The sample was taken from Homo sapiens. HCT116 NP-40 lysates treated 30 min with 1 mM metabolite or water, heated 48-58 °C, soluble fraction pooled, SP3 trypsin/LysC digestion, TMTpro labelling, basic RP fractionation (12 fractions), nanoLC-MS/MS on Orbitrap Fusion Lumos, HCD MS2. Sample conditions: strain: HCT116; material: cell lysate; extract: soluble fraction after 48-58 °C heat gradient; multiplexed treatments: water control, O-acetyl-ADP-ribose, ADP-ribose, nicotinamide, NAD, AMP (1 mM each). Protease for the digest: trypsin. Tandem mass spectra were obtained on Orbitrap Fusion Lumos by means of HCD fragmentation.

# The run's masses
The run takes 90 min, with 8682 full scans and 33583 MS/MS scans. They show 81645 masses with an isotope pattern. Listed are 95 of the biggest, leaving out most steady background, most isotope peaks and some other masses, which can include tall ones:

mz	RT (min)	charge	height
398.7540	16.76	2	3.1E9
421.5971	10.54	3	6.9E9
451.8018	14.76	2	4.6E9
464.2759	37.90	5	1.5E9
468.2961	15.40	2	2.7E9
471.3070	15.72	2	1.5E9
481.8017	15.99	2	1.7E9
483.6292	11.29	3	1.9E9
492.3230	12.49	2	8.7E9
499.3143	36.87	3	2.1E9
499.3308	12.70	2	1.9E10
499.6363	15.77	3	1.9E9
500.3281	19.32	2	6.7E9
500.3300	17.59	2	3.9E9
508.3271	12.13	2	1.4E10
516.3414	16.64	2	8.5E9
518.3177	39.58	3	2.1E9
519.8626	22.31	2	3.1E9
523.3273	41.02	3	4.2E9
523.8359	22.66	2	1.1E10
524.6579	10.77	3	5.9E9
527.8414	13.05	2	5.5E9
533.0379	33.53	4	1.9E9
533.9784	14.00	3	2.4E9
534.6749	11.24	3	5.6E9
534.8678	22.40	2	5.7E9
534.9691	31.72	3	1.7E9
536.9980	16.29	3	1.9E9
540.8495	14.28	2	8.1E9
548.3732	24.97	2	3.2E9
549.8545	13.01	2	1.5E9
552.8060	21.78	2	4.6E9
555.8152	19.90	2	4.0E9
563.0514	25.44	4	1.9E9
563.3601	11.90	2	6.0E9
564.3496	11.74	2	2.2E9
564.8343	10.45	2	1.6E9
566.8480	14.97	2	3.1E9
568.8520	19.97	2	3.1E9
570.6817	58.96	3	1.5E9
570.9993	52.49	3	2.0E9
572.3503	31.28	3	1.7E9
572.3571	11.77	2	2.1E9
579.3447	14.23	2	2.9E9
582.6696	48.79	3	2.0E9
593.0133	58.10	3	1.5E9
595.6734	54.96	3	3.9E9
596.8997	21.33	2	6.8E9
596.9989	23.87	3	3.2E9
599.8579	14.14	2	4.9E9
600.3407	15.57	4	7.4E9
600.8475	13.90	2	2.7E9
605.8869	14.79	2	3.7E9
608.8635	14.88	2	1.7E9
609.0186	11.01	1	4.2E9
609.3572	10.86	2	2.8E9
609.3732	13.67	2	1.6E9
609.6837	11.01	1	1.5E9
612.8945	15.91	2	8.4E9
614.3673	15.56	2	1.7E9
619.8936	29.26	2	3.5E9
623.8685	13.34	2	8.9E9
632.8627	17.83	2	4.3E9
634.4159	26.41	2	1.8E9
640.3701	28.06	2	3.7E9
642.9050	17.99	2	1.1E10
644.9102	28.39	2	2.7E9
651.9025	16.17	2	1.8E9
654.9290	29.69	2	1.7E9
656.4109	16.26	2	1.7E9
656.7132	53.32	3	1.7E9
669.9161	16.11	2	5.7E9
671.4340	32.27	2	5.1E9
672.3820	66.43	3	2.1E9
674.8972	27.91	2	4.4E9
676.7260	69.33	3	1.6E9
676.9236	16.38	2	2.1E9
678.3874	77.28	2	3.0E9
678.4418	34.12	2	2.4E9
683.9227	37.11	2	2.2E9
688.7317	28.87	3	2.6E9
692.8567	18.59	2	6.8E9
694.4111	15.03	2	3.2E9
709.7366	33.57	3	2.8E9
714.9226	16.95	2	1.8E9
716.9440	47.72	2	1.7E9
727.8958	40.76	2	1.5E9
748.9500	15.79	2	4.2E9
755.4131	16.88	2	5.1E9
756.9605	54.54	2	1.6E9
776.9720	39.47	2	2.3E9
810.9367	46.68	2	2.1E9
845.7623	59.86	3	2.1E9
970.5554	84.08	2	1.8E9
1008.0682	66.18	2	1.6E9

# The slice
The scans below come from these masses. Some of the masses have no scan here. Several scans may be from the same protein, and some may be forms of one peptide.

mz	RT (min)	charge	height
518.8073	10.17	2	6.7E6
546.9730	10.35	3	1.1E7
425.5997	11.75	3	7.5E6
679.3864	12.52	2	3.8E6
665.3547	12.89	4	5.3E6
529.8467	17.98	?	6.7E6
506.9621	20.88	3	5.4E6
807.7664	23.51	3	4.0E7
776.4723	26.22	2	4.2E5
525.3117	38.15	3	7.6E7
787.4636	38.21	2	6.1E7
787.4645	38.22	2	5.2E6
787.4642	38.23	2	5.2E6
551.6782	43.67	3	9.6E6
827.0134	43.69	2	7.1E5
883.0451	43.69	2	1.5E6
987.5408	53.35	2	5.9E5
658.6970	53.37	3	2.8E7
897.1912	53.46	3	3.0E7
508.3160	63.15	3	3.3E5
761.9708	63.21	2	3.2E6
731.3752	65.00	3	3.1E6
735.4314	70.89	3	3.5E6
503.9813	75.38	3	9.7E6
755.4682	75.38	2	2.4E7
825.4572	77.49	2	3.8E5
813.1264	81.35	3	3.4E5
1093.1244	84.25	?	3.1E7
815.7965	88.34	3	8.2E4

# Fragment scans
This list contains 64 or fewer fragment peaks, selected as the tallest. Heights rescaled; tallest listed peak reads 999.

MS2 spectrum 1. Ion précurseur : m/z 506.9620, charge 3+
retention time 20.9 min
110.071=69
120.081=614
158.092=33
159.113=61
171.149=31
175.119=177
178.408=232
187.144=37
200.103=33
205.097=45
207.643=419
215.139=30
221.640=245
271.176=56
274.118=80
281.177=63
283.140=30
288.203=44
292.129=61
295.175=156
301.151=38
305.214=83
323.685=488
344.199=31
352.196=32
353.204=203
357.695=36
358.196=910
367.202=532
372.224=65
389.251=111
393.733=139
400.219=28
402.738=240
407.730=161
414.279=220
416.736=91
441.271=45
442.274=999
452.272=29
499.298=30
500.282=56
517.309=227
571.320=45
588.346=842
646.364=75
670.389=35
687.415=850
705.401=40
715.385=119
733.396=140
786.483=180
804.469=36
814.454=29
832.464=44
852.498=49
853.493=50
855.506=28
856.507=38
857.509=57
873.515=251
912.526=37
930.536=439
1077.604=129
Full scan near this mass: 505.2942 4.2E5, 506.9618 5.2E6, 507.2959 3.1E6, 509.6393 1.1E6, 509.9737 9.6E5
What each peak is:
110.071 immonium H
120.081 immonium F
158.092 y1-NH3
175.119 y1
187.144 internal TI-CO
200.103 internal AQ
205.097 internal FG
215.139 internal TI
221.640 b1++
271.176 y2-NH3
274.118 internal FGS-H2O
283.140 internal AQT-H2O
288.203 y2
292.129 internal FGS
295.175 b2++
301.151 internal AQT
305.214 whole tag
323.685 b3++
358.196 b4-H2O++
367.202 b4++
372.224 y3-NH3
389.251 y3
400.219 internal VAQT
407.730 b5-H2O++
414.279 a1
416.736 b5++
442.274 b1
499.298 y4-H2O
500.282 y4-NH3
517.309 y4
588.346 y5
646.364 b3
670.389 y6-NH3
687.415 y6
705.401 a4
715.385 b4-H2O
733.396 b4
786.483 y7
804.469 a5
814.454 b5-H2O
832.464 b5
855.506 y8-H2O
873.515 y8
912.526 y9-H2O
930.536 y9
1077.604 y10
Likeliest peptide: [TMTpro]-HFGSVVAQTIR
Estimated confidence: almost certain, 99%
Protein: FAS-associated factor 1 (FAF1, Q9UNN5)

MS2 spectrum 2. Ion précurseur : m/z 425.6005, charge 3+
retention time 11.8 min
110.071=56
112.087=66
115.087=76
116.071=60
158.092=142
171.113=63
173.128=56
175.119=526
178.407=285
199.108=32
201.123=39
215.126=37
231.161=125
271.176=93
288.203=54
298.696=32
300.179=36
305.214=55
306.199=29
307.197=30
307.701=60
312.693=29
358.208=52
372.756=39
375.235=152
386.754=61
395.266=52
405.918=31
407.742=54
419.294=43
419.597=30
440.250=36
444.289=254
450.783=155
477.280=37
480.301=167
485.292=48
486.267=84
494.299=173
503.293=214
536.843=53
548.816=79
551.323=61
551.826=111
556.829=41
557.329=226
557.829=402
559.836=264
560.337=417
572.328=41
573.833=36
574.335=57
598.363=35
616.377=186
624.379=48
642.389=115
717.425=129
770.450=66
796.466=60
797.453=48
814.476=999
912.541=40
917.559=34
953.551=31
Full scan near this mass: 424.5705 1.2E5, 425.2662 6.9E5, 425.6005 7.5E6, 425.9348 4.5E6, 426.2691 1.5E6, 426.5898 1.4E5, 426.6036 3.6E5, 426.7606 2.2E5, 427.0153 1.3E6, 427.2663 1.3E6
What each peak is:
112.087 immonium R-NH3
158.092 y1-NH3
171.113 internal PT-CO
173.128 internal SL-CO
175.119 y1
199.108 internal PT
201.123 internal SL
231.161 b1++
271.176 y2-NH3
288.203 y2
300.179 y5-NH3++
305.214 whole tag
358.208 y3-NH3
375.235 y3
386.754 b4++
407.742 y7++
419.597 prec-H2O+++
440.250 internal PTLQ
450.783 b5++
486.267 y4-NH3
494.299 b6++
503.293 y4
598.363 y5-H2O
616.377 y5
642.389 b3-NH3
717.425 y6
796.466 y7-H2O
797.453 y7-NH3
814.476 y7
Likeliest peptide: [TMTpro]-RPTLQSLR
Estimated confidence: almost certain, 99%
Protein: Rho GTPase-activating protein 27 (ARHGAP27, Q6ZUM4)

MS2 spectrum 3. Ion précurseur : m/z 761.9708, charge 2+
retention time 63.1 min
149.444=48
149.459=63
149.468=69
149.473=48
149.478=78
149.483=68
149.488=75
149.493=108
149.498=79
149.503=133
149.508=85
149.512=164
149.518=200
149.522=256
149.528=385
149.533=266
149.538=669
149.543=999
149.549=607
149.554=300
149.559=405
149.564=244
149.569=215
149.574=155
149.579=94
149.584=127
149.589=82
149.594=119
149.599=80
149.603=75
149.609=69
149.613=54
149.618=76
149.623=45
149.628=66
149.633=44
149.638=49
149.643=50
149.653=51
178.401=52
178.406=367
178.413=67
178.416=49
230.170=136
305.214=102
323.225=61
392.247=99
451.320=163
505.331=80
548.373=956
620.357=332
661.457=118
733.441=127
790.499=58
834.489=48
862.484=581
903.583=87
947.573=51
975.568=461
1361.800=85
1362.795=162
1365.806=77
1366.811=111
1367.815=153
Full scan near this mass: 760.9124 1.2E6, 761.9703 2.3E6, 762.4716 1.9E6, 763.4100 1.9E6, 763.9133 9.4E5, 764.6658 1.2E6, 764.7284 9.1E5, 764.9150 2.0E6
What each peak is:
305.214 whole tag
392.247 b1
451.320 y1
505.331 b2
548.373 y2
620.357 b3
661.457 y3
733.441 b4
790.499 y4
834.489 a5
862.484 b5
903.583 y5
947.573 a6
975.568 b6
Likeliest peptide: [TMTpro]-SLDIEIPK[TMTpro]
Estimated confidence: almost certain, 99%
Protein: Protein arginine N-methyltransferase 9 (PRMT9, Q6P2P2)

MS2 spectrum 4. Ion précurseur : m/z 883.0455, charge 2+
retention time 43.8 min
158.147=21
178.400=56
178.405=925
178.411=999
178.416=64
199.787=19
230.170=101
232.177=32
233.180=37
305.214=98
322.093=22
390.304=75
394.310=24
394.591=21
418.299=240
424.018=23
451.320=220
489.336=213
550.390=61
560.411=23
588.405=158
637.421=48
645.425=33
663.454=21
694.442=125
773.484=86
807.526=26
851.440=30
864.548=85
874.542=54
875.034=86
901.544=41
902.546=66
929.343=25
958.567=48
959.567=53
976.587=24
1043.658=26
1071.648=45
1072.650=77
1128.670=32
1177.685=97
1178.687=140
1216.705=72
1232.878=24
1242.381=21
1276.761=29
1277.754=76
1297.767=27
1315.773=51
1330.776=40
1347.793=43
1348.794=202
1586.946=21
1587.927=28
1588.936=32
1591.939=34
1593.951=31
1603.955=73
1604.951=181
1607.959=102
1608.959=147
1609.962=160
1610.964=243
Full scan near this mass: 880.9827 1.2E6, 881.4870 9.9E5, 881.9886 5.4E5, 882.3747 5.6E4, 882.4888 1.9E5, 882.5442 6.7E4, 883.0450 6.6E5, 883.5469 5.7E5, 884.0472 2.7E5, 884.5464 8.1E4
What each peak is: no assignments
Likeliest peptide: none found

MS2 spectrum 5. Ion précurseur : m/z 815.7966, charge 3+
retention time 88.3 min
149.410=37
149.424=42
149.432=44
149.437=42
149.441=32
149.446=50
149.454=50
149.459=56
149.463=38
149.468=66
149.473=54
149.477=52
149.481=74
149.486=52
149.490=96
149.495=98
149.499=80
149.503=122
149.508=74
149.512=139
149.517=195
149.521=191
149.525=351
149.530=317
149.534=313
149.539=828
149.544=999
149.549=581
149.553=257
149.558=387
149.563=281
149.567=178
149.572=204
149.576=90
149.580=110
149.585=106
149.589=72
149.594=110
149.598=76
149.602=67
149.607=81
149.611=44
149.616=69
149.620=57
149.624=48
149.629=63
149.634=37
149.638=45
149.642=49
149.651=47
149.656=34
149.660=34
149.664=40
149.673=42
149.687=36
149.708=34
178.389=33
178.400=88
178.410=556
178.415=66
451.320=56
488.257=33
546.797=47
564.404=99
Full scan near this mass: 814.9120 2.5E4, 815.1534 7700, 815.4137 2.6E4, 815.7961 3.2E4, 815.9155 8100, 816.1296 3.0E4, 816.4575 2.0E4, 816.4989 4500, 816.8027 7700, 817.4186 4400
What each peak is:
451.320 y1
564.404 y2
Likeliest peptide: [TMTpro]-SALDSTNVELAFETVLK[TMTpro]
Estimated confidence: less likely, 25%
Protein: Ras-related protein Rab-25 (RAB25, P57735), if the peptide is right

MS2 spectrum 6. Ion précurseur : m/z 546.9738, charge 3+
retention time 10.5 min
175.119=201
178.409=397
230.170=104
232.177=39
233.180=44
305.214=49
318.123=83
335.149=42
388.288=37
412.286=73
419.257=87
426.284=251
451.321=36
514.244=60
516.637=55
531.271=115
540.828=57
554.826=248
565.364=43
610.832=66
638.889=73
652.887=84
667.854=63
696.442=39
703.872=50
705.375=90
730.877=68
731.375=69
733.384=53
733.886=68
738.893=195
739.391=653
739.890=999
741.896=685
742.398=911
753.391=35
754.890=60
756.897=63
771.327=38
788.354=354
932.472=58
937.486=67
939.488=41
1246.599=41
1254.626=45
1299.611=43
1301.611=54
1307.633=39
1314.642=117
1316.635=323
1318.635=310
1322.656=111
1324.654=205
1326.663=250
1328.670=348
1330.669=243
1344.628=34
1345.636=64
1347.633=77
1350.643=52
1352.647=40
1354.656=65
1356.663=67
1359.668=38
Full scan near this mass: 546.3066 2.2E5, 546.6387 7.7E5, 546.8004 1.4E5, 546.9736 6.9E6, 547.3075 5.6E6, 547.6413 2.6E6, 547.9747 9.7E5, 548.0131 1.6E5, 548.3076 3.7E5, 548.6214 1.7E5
What each peak is:
175.119 y1
305.214 whole tag
318.123 y2-NH3
335.149 y2
419.257 b1
426.284 b2++
514.244 y4-NH3
531.271 y4
554.826 b4++
610.832 y7++
652.887 b6++
771.327 y6-NH3
788.354 y6
Likeliest peptide: [TMTpro]-NK[TMTpro]PC[Carbamidomethyl]PVC[Carbamidomethyl]R
Estimated confidence: almost certain, 99%
Protein: E3 ubiquitin-protein ligase Mdm2 (MDM2, Q00987)

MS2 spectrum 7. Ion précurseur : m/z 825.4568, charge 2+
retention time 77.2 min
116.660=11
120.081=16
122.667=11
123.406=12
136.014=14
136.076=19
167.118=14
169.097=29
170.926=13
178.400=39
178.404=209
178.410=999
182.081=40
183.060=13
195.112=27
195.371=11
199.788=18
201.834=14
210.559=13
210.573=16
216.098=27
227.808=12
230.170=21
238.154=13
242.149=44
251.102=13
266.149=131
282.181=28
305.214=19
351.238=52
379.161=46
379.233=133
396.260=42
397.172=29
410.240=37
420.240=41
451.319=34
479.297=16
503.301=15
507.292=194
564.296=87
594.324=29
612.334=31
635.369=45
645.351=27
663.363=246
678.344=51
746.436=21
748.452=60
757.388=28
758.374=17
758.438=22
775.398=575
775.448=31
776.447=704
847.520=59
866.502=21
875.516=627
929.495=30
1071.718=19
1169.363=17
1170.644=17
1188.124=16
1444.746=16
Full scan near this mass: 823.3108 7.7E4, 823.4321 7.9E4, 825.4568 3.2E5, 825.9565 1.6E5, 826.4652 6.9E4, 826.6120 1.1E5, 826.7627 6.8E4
What each peak is:
136.076 immonium Y
167.118 internal PP-CO
169.097 internal PA
182.081 y1
195.112 internal PP
216.098 internal QS
242.149 internal LQ
251.102 y2-H2O
266.149 internal PPA
282.181 internal PAL
305.214 whole tag
379.161 y3-H2O
379.233 internal PPAL
397.172 y3
410.240 internal PALQ
420.240 b1
507.292 internal PPALQ
564.296 b3
594.324 internal PPALQS
635.369 a4
645.351 b4-H2O
663.363 b4
678.344 y6
748.452 a5
757.388 y7-H2O
758.374 y7-NH3
758.438 b5-H2O
775.398 y7
776.447 b5
847.520 a6
875.516 b6
Likeliest peptide: [TMTpro]-DGSVLVPPALQSY
Estimated confidence: almost certain, 99%
Protein: Serine--tRNA ligase, mitochondrial (SARS2, Q9NP81)

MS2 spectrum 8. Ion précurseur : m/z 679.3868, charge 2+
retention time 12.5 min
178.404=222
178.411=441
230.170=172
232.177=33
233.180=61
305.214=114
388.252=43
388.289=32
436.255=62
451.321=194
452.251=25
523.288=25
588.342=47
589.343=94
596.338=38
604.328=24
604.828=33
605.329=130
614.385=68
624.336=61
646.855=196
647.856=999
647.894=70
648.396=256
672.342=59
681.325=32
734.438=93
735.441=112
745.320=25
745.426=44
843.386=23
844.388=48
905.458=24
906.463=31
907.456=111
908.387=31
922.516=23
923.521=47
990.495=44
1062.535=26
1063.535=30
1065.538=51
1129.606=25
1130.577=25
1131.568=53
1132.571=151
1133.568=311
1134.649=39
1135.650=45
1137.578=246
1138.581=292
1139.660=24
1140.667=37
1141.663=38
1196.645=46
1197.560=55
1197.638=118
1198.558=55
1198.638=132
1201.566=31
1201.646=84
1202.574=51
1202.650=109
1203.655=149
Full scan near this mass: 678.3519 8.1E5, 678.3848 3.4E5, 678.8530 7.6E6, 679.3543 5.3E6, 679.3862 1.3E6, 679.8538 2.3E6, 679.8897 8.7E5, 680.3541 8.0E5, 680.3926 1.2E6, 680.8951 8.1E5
What each peak is:
305.214 whole tag
436.255 b1
451.321 y1
523.288 b2
596.338 a3
624.336 b3
734.438 y4
907.456 b6
922.516 y6
Likeliest peptide: [TMTpro]-MSTPADK[TMTpro]
Estimated confidence: more likely than not, 80%
Protein: Serine/threonine-protein kinase RIO1 (RIOK1, Q9BRS2), if the peptide is right

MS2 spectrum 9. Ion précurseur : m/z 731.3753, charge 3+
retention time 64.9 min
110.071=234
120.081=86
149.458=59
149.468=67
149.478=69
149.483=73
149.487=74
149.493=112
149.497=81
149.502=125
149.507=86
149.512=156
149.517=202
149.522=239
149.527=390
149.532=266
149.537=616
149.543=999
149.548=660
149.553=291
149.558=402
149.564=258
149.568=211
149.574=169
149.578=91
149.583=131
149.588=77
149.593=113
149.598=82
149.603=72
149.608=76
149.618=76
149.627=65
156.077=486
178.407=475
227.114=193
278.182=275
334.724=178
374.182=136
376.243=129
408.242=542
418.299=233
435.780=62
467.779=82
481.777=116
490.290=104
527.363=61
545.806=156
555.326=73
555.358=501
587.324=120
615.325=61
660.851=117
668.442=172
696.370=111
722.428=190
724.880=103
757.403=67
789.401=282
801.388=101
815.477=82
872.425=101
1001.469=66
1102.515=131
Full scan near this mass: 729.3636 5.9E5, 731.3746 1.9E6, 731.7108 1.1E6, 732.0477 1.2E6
What each peak is:
110.071 immonium H
120.081 immonium F
156.077 y1
227.114 y2
278.182 b2++
334.724 b3++
374.182 y3
408.242 b4++
418.299 b1
481.777 b5++
527.363 a2
545.806 b6++
555.358 b2
587.324 b7-H2O++
615.325 y5
660.851 b8++
668.442 b3
696.370 b9++
724.880 b10++
789.401 b11++
801.388 y7
815.477 b4
872.425 y8
1001.469 y9
1102.515 y10
Likeliest peptide: [TMTpro]-LHIM[Oxidation]FQTEAGELQFAH
Estimated confidence: almost certain, 99%
Protein: Serine--tRNA ligase, mitochondrial (SARS2, Q9NP81)

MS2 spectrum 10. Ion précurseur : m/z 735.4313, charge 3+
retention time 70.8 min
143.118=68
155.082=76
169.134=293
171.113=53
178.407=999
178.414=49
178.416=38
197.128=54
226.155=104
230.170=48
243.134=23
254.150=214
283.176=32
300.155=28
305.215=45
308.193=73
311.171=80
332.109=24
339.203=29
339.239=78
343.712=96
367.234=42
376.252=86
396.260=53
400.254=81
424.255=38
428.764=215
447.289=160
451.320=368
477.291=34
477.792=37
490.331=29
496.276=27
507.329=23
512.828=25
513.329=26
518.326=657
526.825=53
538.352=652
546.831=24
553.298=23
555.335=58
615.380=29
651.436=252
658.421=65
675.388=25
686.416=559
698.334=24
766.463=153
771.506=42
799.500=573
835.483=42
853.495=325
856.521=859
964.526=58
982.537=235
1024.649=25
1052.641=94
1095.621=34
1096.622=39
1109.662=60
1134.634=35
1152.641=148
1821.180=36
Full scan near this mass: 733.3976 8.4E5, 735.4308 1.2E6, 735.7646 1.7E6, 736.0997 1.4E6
What each peak is:
143.118 internal LG-CO
155.082 internal GP
169.134 internal PV-CO
171.113 internal LG
197.128 internal PV
243.134 internal LE
254.150 internal GPV
300.155 internal GLE
305.215 whole tag
311.171 internal AAPA
332.109 internal ESD
339.203 internal PALG
367.234 internal LGPV
376.252 b1
447.289 b2
451.320 y1
490.331 a3
496.276 internal PVGLE
518.326 b3
538.352 y2
615.380 b4
651.436 y3
658.421 a5
686.416 b5
766.463 y4
771.506 a6
799.500 b6
835.483 y5-H2O
853.495 y5
856.521 b7
964.526 y6-H2O
982.537 y6
1024.649 a9
1052.641 b9
1095.621 y7
1096.622 y7 M+1
1109.662 b10
1134.634 y8-H2O
1152.641 y8
Likeliest peptide: [TMTpro]-AAAPALGPVGLESDLSK[TMTpro]
Estimated confidence: almost certain, 99%
Protein: Rho GTPase-activating protein 27 (ARHGAP27, Q6ZUM4)

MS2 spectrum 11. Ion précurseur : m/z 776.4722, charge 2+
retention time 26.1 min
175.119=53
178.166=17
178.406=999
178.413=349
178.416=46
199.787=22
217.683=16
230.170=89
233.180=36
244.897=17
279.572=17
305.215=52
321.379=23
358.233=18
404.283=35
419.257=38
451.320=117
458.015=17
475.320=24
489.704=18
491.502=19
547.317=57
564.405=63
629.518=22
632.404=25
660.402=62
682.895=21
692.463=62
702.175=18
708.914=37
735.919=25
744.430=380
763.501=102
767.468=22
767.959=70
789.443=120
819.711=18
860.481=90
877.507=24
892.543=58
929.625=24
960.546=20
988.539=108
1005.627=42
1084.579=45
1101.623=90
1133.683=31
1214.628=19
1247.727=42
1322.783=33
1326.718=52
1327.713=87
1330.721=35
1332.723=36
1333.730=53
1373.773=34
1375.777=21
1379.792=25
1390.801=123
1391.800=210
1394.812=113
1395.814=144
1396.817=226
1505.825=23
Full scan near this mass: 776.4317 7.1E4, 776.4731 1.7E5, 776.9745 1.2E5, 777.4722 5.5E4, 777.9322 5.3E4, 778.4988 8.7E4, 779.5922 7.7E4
What each peak is:
305.215 whole tag
419.257 b1
451.320 y1
547.317 b2
564.405 y2
632.404 a3
660.402 b3
692.463 y3
763.501 y4
767.468 prec-H2O++
767.959 prec-NH3++
789.443 b4
860.481 b5
892.543 y5
960.546 a6
988.539 b6
1005.627 y6
1101.623 b7
1133.683 y7
Likeliest peptide: [TMTpro]-NQLEAQLK[TMTpro]
Estimated confidence: almost certain, 99%
Protein: Centrosome-associated protein 350 (CEP350, Q5VT06)

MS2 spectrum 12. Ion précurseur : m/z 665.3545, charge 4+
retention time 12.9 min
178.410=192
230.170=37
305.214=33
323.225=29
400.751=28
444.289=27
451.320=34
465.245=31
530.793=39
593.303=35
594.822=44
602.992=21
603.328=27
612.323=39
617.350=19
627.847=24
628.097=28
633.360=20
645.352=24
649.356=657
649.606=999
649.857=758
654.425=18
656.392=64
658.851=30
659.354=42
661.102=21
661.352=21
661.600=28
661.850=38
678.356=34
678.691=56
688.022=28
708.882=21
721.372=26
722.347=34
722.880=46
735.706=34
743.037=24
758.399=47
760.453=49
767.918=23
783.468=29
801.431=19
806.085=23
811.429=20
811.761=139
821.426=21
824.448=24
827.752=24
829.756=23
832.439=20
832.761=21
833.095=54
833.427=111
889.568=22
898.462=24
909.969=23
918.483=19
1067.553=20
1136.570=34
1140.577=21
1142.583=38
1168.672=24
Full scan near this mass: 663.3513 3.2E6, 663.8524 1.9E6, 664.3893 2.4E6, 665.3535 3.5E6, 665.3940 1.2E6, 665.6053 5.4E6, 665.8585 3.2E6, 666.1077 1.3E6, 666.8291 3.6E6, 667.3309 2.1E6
What each peak is:
305.214 whole tag
400.751 b4++
451.320 y1
530.793 b6++
594.822 b7++
612.323 b12+++
649.356 prec-CH4SO++++
649.606 prec-CH4SO++++ M+1
649.857 prec-CH4SO++++ M+2
654.425 b3-NH3
658.851 b8++
659.354 b8++ M+1
661.102 prec-NH3++++
661.352 prec-NH3++++ M+1
661.600 prec-NH3++++ M+2
661.850 prec-NH3++++ M+3
722.880 b9++
758.399 b10++
760.453 y4-CH4SO
783.468 b4-NH3
824.448 y4
Likeliest peptide: [TMTpro]-RPLEMEQQQAYRPEM[Oxidation]K[TMTpro]
Estimated confidence: almost certain, 99%
Protein: Heterogeneous nuclear ribonucleoprotein U-like protein 1 (HNRNPUL1, Q9BUJ2)

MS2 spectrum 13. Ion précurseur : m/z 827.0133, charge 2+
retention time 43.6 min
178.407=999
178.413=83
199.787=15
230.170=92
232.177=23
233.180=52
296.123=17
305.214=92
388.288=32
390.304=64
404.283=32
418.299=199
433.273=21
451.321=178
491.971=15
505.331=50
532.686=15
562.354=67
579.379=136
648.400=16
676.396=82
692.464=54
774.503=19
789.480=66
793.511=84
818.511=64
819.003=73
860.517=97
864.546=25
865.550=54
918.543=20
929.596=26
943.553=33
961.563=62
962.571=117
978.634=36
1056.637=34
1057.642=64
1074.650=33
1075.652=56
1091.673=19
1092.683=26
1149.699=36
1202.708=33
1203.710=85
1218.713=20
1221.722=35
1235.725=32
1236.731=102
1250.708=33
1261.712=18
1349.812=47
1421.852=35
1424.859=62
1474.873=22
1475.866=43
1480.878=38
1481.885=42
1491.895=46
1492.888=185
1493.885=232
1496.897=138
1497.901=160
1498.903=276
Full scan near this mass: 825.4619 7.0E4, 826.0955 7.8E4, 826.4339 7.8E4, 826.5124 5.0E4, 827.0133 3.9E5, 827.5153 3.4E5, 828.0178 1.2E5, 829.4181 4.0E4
What each peak is:
305.214 whole tag
390.304 a1
418.299 b1
451.321 y1
505.331 b2
562.354 b3
579.379 y2
648.400 a4
676.396 b4
692.464 y3
789.480 b5
793.511 y4
860.517 b6
864.546 y5
943.553 b7-H2O
961.563 b7
1056.637 b8-H2O
1074.650 b8
1091.673 y7
1092.683 y7 M+1
1202.708 b9
1218.713 y9-NH3
1235.725 y9
Likeliest peptide: [TMTpro]-ISGNLATIQK[TMTpro]
Estimated confidence: almost certain, 99%
Protein: Rho GTPase-activating protein 27 (ARHGAP27, Q6ZUM4)

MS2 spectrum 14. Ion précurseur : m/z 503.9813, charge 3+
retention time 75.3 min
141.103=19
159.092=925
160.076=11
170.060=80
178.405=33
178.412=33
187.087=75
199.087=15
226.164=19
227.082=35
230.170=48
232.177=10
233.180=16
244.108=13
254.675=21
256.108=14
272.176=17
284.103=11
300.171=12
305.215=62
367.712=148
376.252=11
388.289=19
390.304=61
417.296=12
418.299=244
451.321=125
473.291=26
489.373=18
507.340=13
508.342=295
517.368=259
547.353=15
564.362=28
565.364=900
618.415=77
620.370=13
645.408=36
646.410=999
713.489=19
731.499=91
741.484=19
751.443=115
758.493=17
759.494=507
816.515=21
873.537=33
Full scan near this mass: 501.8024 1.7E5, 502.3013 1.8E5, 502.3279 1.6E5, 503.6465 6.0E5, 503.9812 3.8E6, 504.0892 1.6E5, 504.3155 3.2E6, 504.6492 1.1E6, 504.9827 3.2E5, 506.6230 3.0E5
What each peak is:
159.092 immonium W
226.164 y1++
244.108 internal WG
254.675 y2++
272.176 internal LW-CO
300.171 internal LW
305.215 whole tag
367.712 y4-NH3++
390.304 a1
418.299 b1
451.321 y1
489.373 a2
508.342 y2
517.368 b2
547.353 y3-H2O
565.364 y3
618.415 a3
646.410 b3
731.499 a4
741.484 b4-H2O
751.443 y4
759.494 b4
Likeliest peptide: [TMTpro]-LVELWGGK[TMTpro]
Estimated confidence: almost certain, 99%
Protein: Exportin-T (XPOT, O43592)

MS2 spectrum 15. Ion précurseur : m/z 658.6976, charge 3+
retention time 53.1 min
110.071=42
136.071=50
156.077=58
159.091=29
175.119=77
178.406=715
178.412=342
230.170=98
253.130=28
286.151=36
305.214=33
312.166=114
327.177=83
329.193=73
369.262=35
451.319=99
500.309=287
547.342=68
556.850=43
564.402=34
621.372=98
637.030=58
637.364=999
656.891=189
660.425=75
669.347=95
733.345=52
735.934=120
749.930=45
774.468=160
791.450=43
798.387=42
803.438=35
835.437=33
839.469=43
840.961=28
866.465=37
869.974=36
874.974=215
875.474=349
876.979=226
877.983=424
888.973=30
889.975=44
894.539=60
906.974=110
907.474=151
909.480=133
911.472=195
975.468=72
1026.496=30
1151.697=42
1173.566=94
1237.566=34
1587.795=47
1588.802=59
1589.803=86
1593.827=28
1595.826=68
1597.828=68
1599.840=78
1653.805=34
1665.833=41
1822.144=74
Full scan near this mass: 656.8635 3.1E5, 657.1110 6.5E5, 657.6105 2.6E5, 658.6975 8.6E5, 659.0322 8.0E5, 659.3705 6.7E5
What each peak is:
159.091 immonium W
175.119 y1
305.214 whole tag
312.166 y3-NH3
329.193 y3
369.262 b1++
500.309 b3++
556.850 b4++
621.372 b5++
637.364 prec-CH4SO+++
656.891 b6++
669.347 y6-CH4SO
733.345 y6
749.930 b7++
798.387 y7-CH4SO
911.472 y8-CH4SO
975.468 y8
1026.496 y9-CH4SO
1173.566 y10-CH4SO
1237.566 y10
Likeliest peptide: [TMTpro]-K[TMTpro]FDIEAWM[Oxidation]PGR
Estimated confidence: almost certain, 99%
Protein: Serine--tRNA ligase, mitochondrial (SARS2, Q9NP81)

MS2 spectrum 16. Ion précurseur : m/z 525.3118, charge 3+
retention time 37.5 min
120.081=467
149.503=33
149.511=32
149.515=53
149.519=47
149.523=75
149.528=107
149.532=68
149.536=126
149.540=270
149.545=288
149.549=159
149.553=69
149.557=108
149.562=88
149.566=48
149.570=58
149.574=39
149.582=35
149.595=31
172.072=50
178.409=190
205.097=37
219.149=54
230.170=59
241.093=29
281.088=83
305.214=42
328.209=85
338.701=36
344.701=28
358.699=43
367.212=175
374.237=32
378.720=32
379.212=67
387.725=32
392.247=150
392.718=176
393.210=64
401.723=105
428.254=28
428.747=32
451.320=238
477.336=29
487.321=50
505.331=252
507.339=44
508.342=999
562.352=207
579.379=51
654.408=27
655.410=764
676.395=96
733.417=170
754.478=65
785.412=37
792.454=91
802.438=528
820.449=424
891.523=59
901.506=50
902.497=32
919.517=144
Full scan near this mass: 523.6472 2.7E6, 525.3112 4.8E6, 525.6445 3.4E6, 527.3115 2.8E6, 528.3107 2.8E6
What each peak is:
120.081 immonium F
172.072 internal GN
205.097 internal FG
305.214 whole tag
328.209 y3++
392.247 b1
451.320 y1
477.336 a2
487.321 b2-H2O
505.331 b2
508.342 y2
562.352 b3
655.410 y3
676.395 b4
733.417 b5
754.478 y4
792.454 a6
802.438 b6-H2O
820.449 b6
891.523 a7
901.506 b7-H2O
902.497 b7-NH3
919.517 b7
Likeliest peptide: [TMTpro]-SIGNGSVFGK[TMTpro]
Estimated confidence: almost certain, 99%
Protein: Malate dehydrogenase, cytoplasmic (MDH1, P40925)

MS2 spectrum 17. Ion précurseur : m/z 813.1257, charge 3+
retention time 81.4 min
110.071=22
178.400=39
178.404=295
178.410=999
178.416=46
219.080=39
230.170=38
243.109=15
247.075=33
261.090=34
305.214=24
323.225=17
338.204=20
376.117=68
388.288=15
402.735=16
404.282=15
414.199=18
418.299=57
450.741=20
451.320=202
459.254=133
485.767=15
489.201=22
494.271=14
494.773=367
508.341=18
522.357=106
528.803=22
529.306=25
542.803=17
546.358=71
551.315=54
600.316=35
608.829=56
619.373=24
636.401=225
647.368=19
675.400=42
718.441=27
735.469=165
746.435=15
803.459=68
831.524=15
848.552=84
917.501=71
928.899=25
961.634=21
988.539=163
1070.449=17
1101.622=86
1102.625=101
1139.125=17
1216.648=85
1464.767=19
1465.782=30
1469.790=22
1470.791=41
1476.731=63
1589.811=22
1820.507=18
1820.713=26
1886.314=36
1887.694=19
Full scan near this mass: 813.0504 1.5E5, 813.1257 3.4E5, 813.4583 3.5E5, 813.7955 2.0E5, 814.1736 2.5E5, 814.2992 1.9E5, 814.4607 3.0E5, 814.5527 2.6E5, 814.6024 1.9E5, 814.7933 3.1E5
What each peak is:
305.214 whole tag
376.117 internal DME
414.199 internal NAID
418.299 b1
451.320 y1
489.201 internal IDME
522.357 y2
546.358 b2
619.373 y3-NH3
636.401 y3
675.400 b3
718.441 y4-NH3
735.469 y4
803.459 b4
831.524 y5-NH3
848.552 y5
917.501 b5
961.634 y6
988.539 b6
1101.622 b7
1102.625 b7 M+1
1216.648 b8
1476.731 b10
1589.811 b11
Likeliest peptide: [TMTpro]-LQEQNAIDMEIIVNAK[TMTpro]
Estimated confidence: almost certain, 99%
Protein: UTP--glucose-1-phosphate uridylyltransferase (UGP2, Q16851)

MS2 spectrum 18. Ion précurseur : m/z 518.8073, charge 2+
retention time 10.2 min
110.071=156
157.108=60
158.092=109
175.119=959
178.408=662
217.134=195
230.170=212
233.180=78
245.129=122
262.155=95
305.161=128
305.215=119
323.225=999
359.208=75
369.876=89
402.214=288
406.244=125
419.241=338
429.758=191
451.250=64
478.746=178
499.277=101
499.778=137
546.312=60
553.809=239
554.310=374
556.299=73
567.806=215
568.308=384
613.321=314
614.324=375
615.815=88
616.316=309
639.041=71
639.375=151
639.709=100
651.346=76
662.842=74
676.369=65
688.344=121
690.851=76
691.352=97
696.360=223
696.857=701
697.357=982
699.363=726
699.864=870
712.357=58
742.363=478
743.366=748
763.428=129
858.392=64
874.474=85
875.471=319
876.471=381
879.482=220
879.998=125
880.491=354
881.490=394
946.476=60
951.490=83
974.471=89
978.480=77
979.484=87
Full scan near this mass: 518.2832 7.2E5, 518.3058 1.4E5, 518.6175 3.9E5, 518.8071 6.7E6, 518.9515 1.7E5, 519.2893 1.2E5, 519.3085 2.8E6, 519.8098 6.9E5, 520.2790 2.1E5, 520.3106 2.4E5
What each peak is: no assignments
Likeliest peptide: none found

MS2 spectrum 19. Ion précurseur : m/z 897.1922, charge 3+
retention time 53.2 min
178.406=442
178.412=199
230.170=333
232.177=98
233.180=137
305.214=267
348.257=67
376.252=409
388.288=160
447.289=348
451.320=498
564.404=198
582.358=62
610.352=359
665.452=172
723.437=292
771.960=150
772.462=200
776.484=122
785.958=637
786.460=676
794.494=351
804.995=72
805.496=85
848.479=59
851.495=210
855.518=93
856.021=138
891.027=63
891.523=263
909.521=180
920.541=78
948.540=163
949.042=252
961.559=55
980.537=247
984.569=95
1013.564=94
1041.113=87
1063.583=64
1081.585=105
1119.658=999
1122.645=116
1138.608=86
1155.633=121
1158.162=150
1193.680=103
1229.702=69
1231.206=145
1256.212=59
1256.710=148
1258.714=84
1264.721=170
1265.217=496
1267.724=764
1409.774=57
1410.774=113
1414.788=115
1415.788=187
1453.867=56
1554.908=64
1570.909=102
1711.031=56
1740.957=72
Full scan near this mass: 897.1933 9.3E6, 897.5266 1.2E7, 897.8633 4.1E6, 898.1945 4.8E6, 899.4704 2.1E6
What each peak is:
305.214 whole tag
348.257 a1
376.252 b1
447.289 b2
451.320 y1
564.404 y2
582.358 a3
610.352 b3
665.452 y3
723.437 b4
776.484 y8++
785.958 b9++
786.460 b9++ M+1
794.494 y4
804.995 y9++
805.496 y9++ M+1
851.495 b5
855.518 y10++
856.021 y10++ M+1
891.027 b11++
891.523 prec-NH3+++
909.521 y5
948.540 b12++
949.042 b12++ M+1
980.537 b6
1063.583 b14++
1081.585 b7
1119.658 y7
1138.608 b8
1570.909 b9
Likeliest peptide: [TMTpro]-AAYLQETGK[TMTpro]PLDETLK[TMTpro]
Estimated confidence: almost certain, 99%
Protein: Annexin A1 (ANXA1, P04083)

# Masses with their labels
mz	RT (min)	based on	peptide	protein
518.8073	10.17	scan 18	unlabelled	-
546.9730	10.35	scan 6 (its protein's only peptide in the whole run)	[TMTpro]-NK[TMTpro]PC[Carbamidomethyl]PVC[Carbamidomethyl]R	MDM2 (rests on one peptide)
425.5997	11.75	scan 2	[TMTpro]-RPTLQSLR	ARHGAP27
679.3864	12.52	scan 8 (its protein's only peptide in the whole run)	[TMTpro]-MSTPADK[TMTpro] (uncertain)	RIOK1, if the peptide is right (rests on one peptide)
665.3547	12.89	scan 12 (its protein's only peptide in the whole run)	[TMTpro]-RPLEMEQQQAYRPEM[Oxidation]K[TMTpro]	HNRNPUL1 (rests on one peptide)
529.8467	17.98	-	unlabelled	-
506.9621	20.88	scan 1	[TMTpro]-HFGSVVAQTIR	FAF1
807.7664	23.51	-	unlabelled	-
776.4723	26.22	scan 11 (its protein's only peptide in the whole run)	[TMTpro]-NQLEAQLK[TMTpro]	CEP350 (rests on one peptide)
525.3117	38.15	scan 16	[TMTpro]-SIGNGSVFGK[TMTpro]	MDH1
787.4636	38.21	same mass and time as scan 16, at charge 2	[TMTpro]-SIGNGSVFGK[TMTpro]	MDH1
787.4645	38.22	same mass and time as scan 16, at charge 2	[TMTpro]-SIGNGSVFGK[TMTpro]	MDH1
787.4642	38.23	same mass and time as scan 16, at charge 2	[TMTpro]-SIGNGSVFGK[TMTpro]	MDH1
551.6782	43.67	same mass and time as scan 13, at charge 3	[TMTpro]-ISGNLATIQK[TMTpro]	ARHGAP27
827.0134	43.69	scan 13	[TMTpro]-ISGNLATIQK[TMTpro]	ARHGAP27
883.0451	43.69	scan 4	unlabelled	-
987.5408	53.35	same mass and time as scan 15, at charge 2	[TMTpro]-K[TMTpro]FDIEAWM[Oxidation]PGR	SARS2
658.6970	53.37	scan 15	[TMTpro]-K[TMTpro]FDIEAWM[Oxidation]PGR	SARS2
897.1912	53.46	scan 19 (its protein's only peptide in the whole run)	[TMTpro]-AAYLQETGK[TMTpro]PLDETLK[TMTpro]	ANXA1 (rests on one peptide)
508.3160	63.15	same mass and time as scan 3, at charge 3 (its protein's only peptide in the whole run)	[TMTpro]-SLDIEIPK[TMTpro]	PRMT9 (rests on one peptide)
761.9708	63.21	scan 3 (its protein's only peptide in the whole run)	[TMTpro]-SLDIEIPK[TMTpro]	PRMT9 (rests on one peptide)
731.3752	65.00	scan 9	[TMTpro]-LHIM[Oxidation]FQTEAGELQFAH	SARS2
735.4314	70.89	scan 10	[TMTpro]-AAAPALGPVGLESDLSK[TMTpro]	ARHGAP27
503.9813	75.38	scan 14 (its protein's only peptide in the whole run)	[TMTpro]-LVELWGGK[TMTpro]	XPOT (rests on one peptide)
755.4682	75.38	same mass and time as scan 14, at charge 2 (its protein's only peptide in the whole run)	[TMTpro]-LVELWGGK[TMTpro]	XPOT (rests on one peptide)
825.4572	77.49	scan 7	[TMTpro]-DGSVLVPPALQSY	SARS2
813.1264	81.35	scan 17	[TMTpro]-LQEQNAIDMEIIVNAK[TMTpro]	UGP2
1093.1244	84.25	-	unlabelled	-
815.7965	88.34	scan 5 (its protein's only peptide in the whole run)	[TMTpro]-SALDSTNVELAFETVLK[TMTpro] (only a guess)	RAB25, if the peptide is right (rests on one peptide)

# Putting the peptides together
- Scans 2, 10 and 13: 3 peptides of Rho GTPase-activating protein 27 (ARHGAP27, Q6ZUM4). These scans cover residues 650-666, 678-685 and 734-743 of its 889 residues.
- Scans 7, 9 and 15: 3 peptides of Serine--tRNA ligase, mitochondrial (SARS2, Q9NP81). These scans cover residues 403-413, 433-448 and 472-484 of its 518 residues.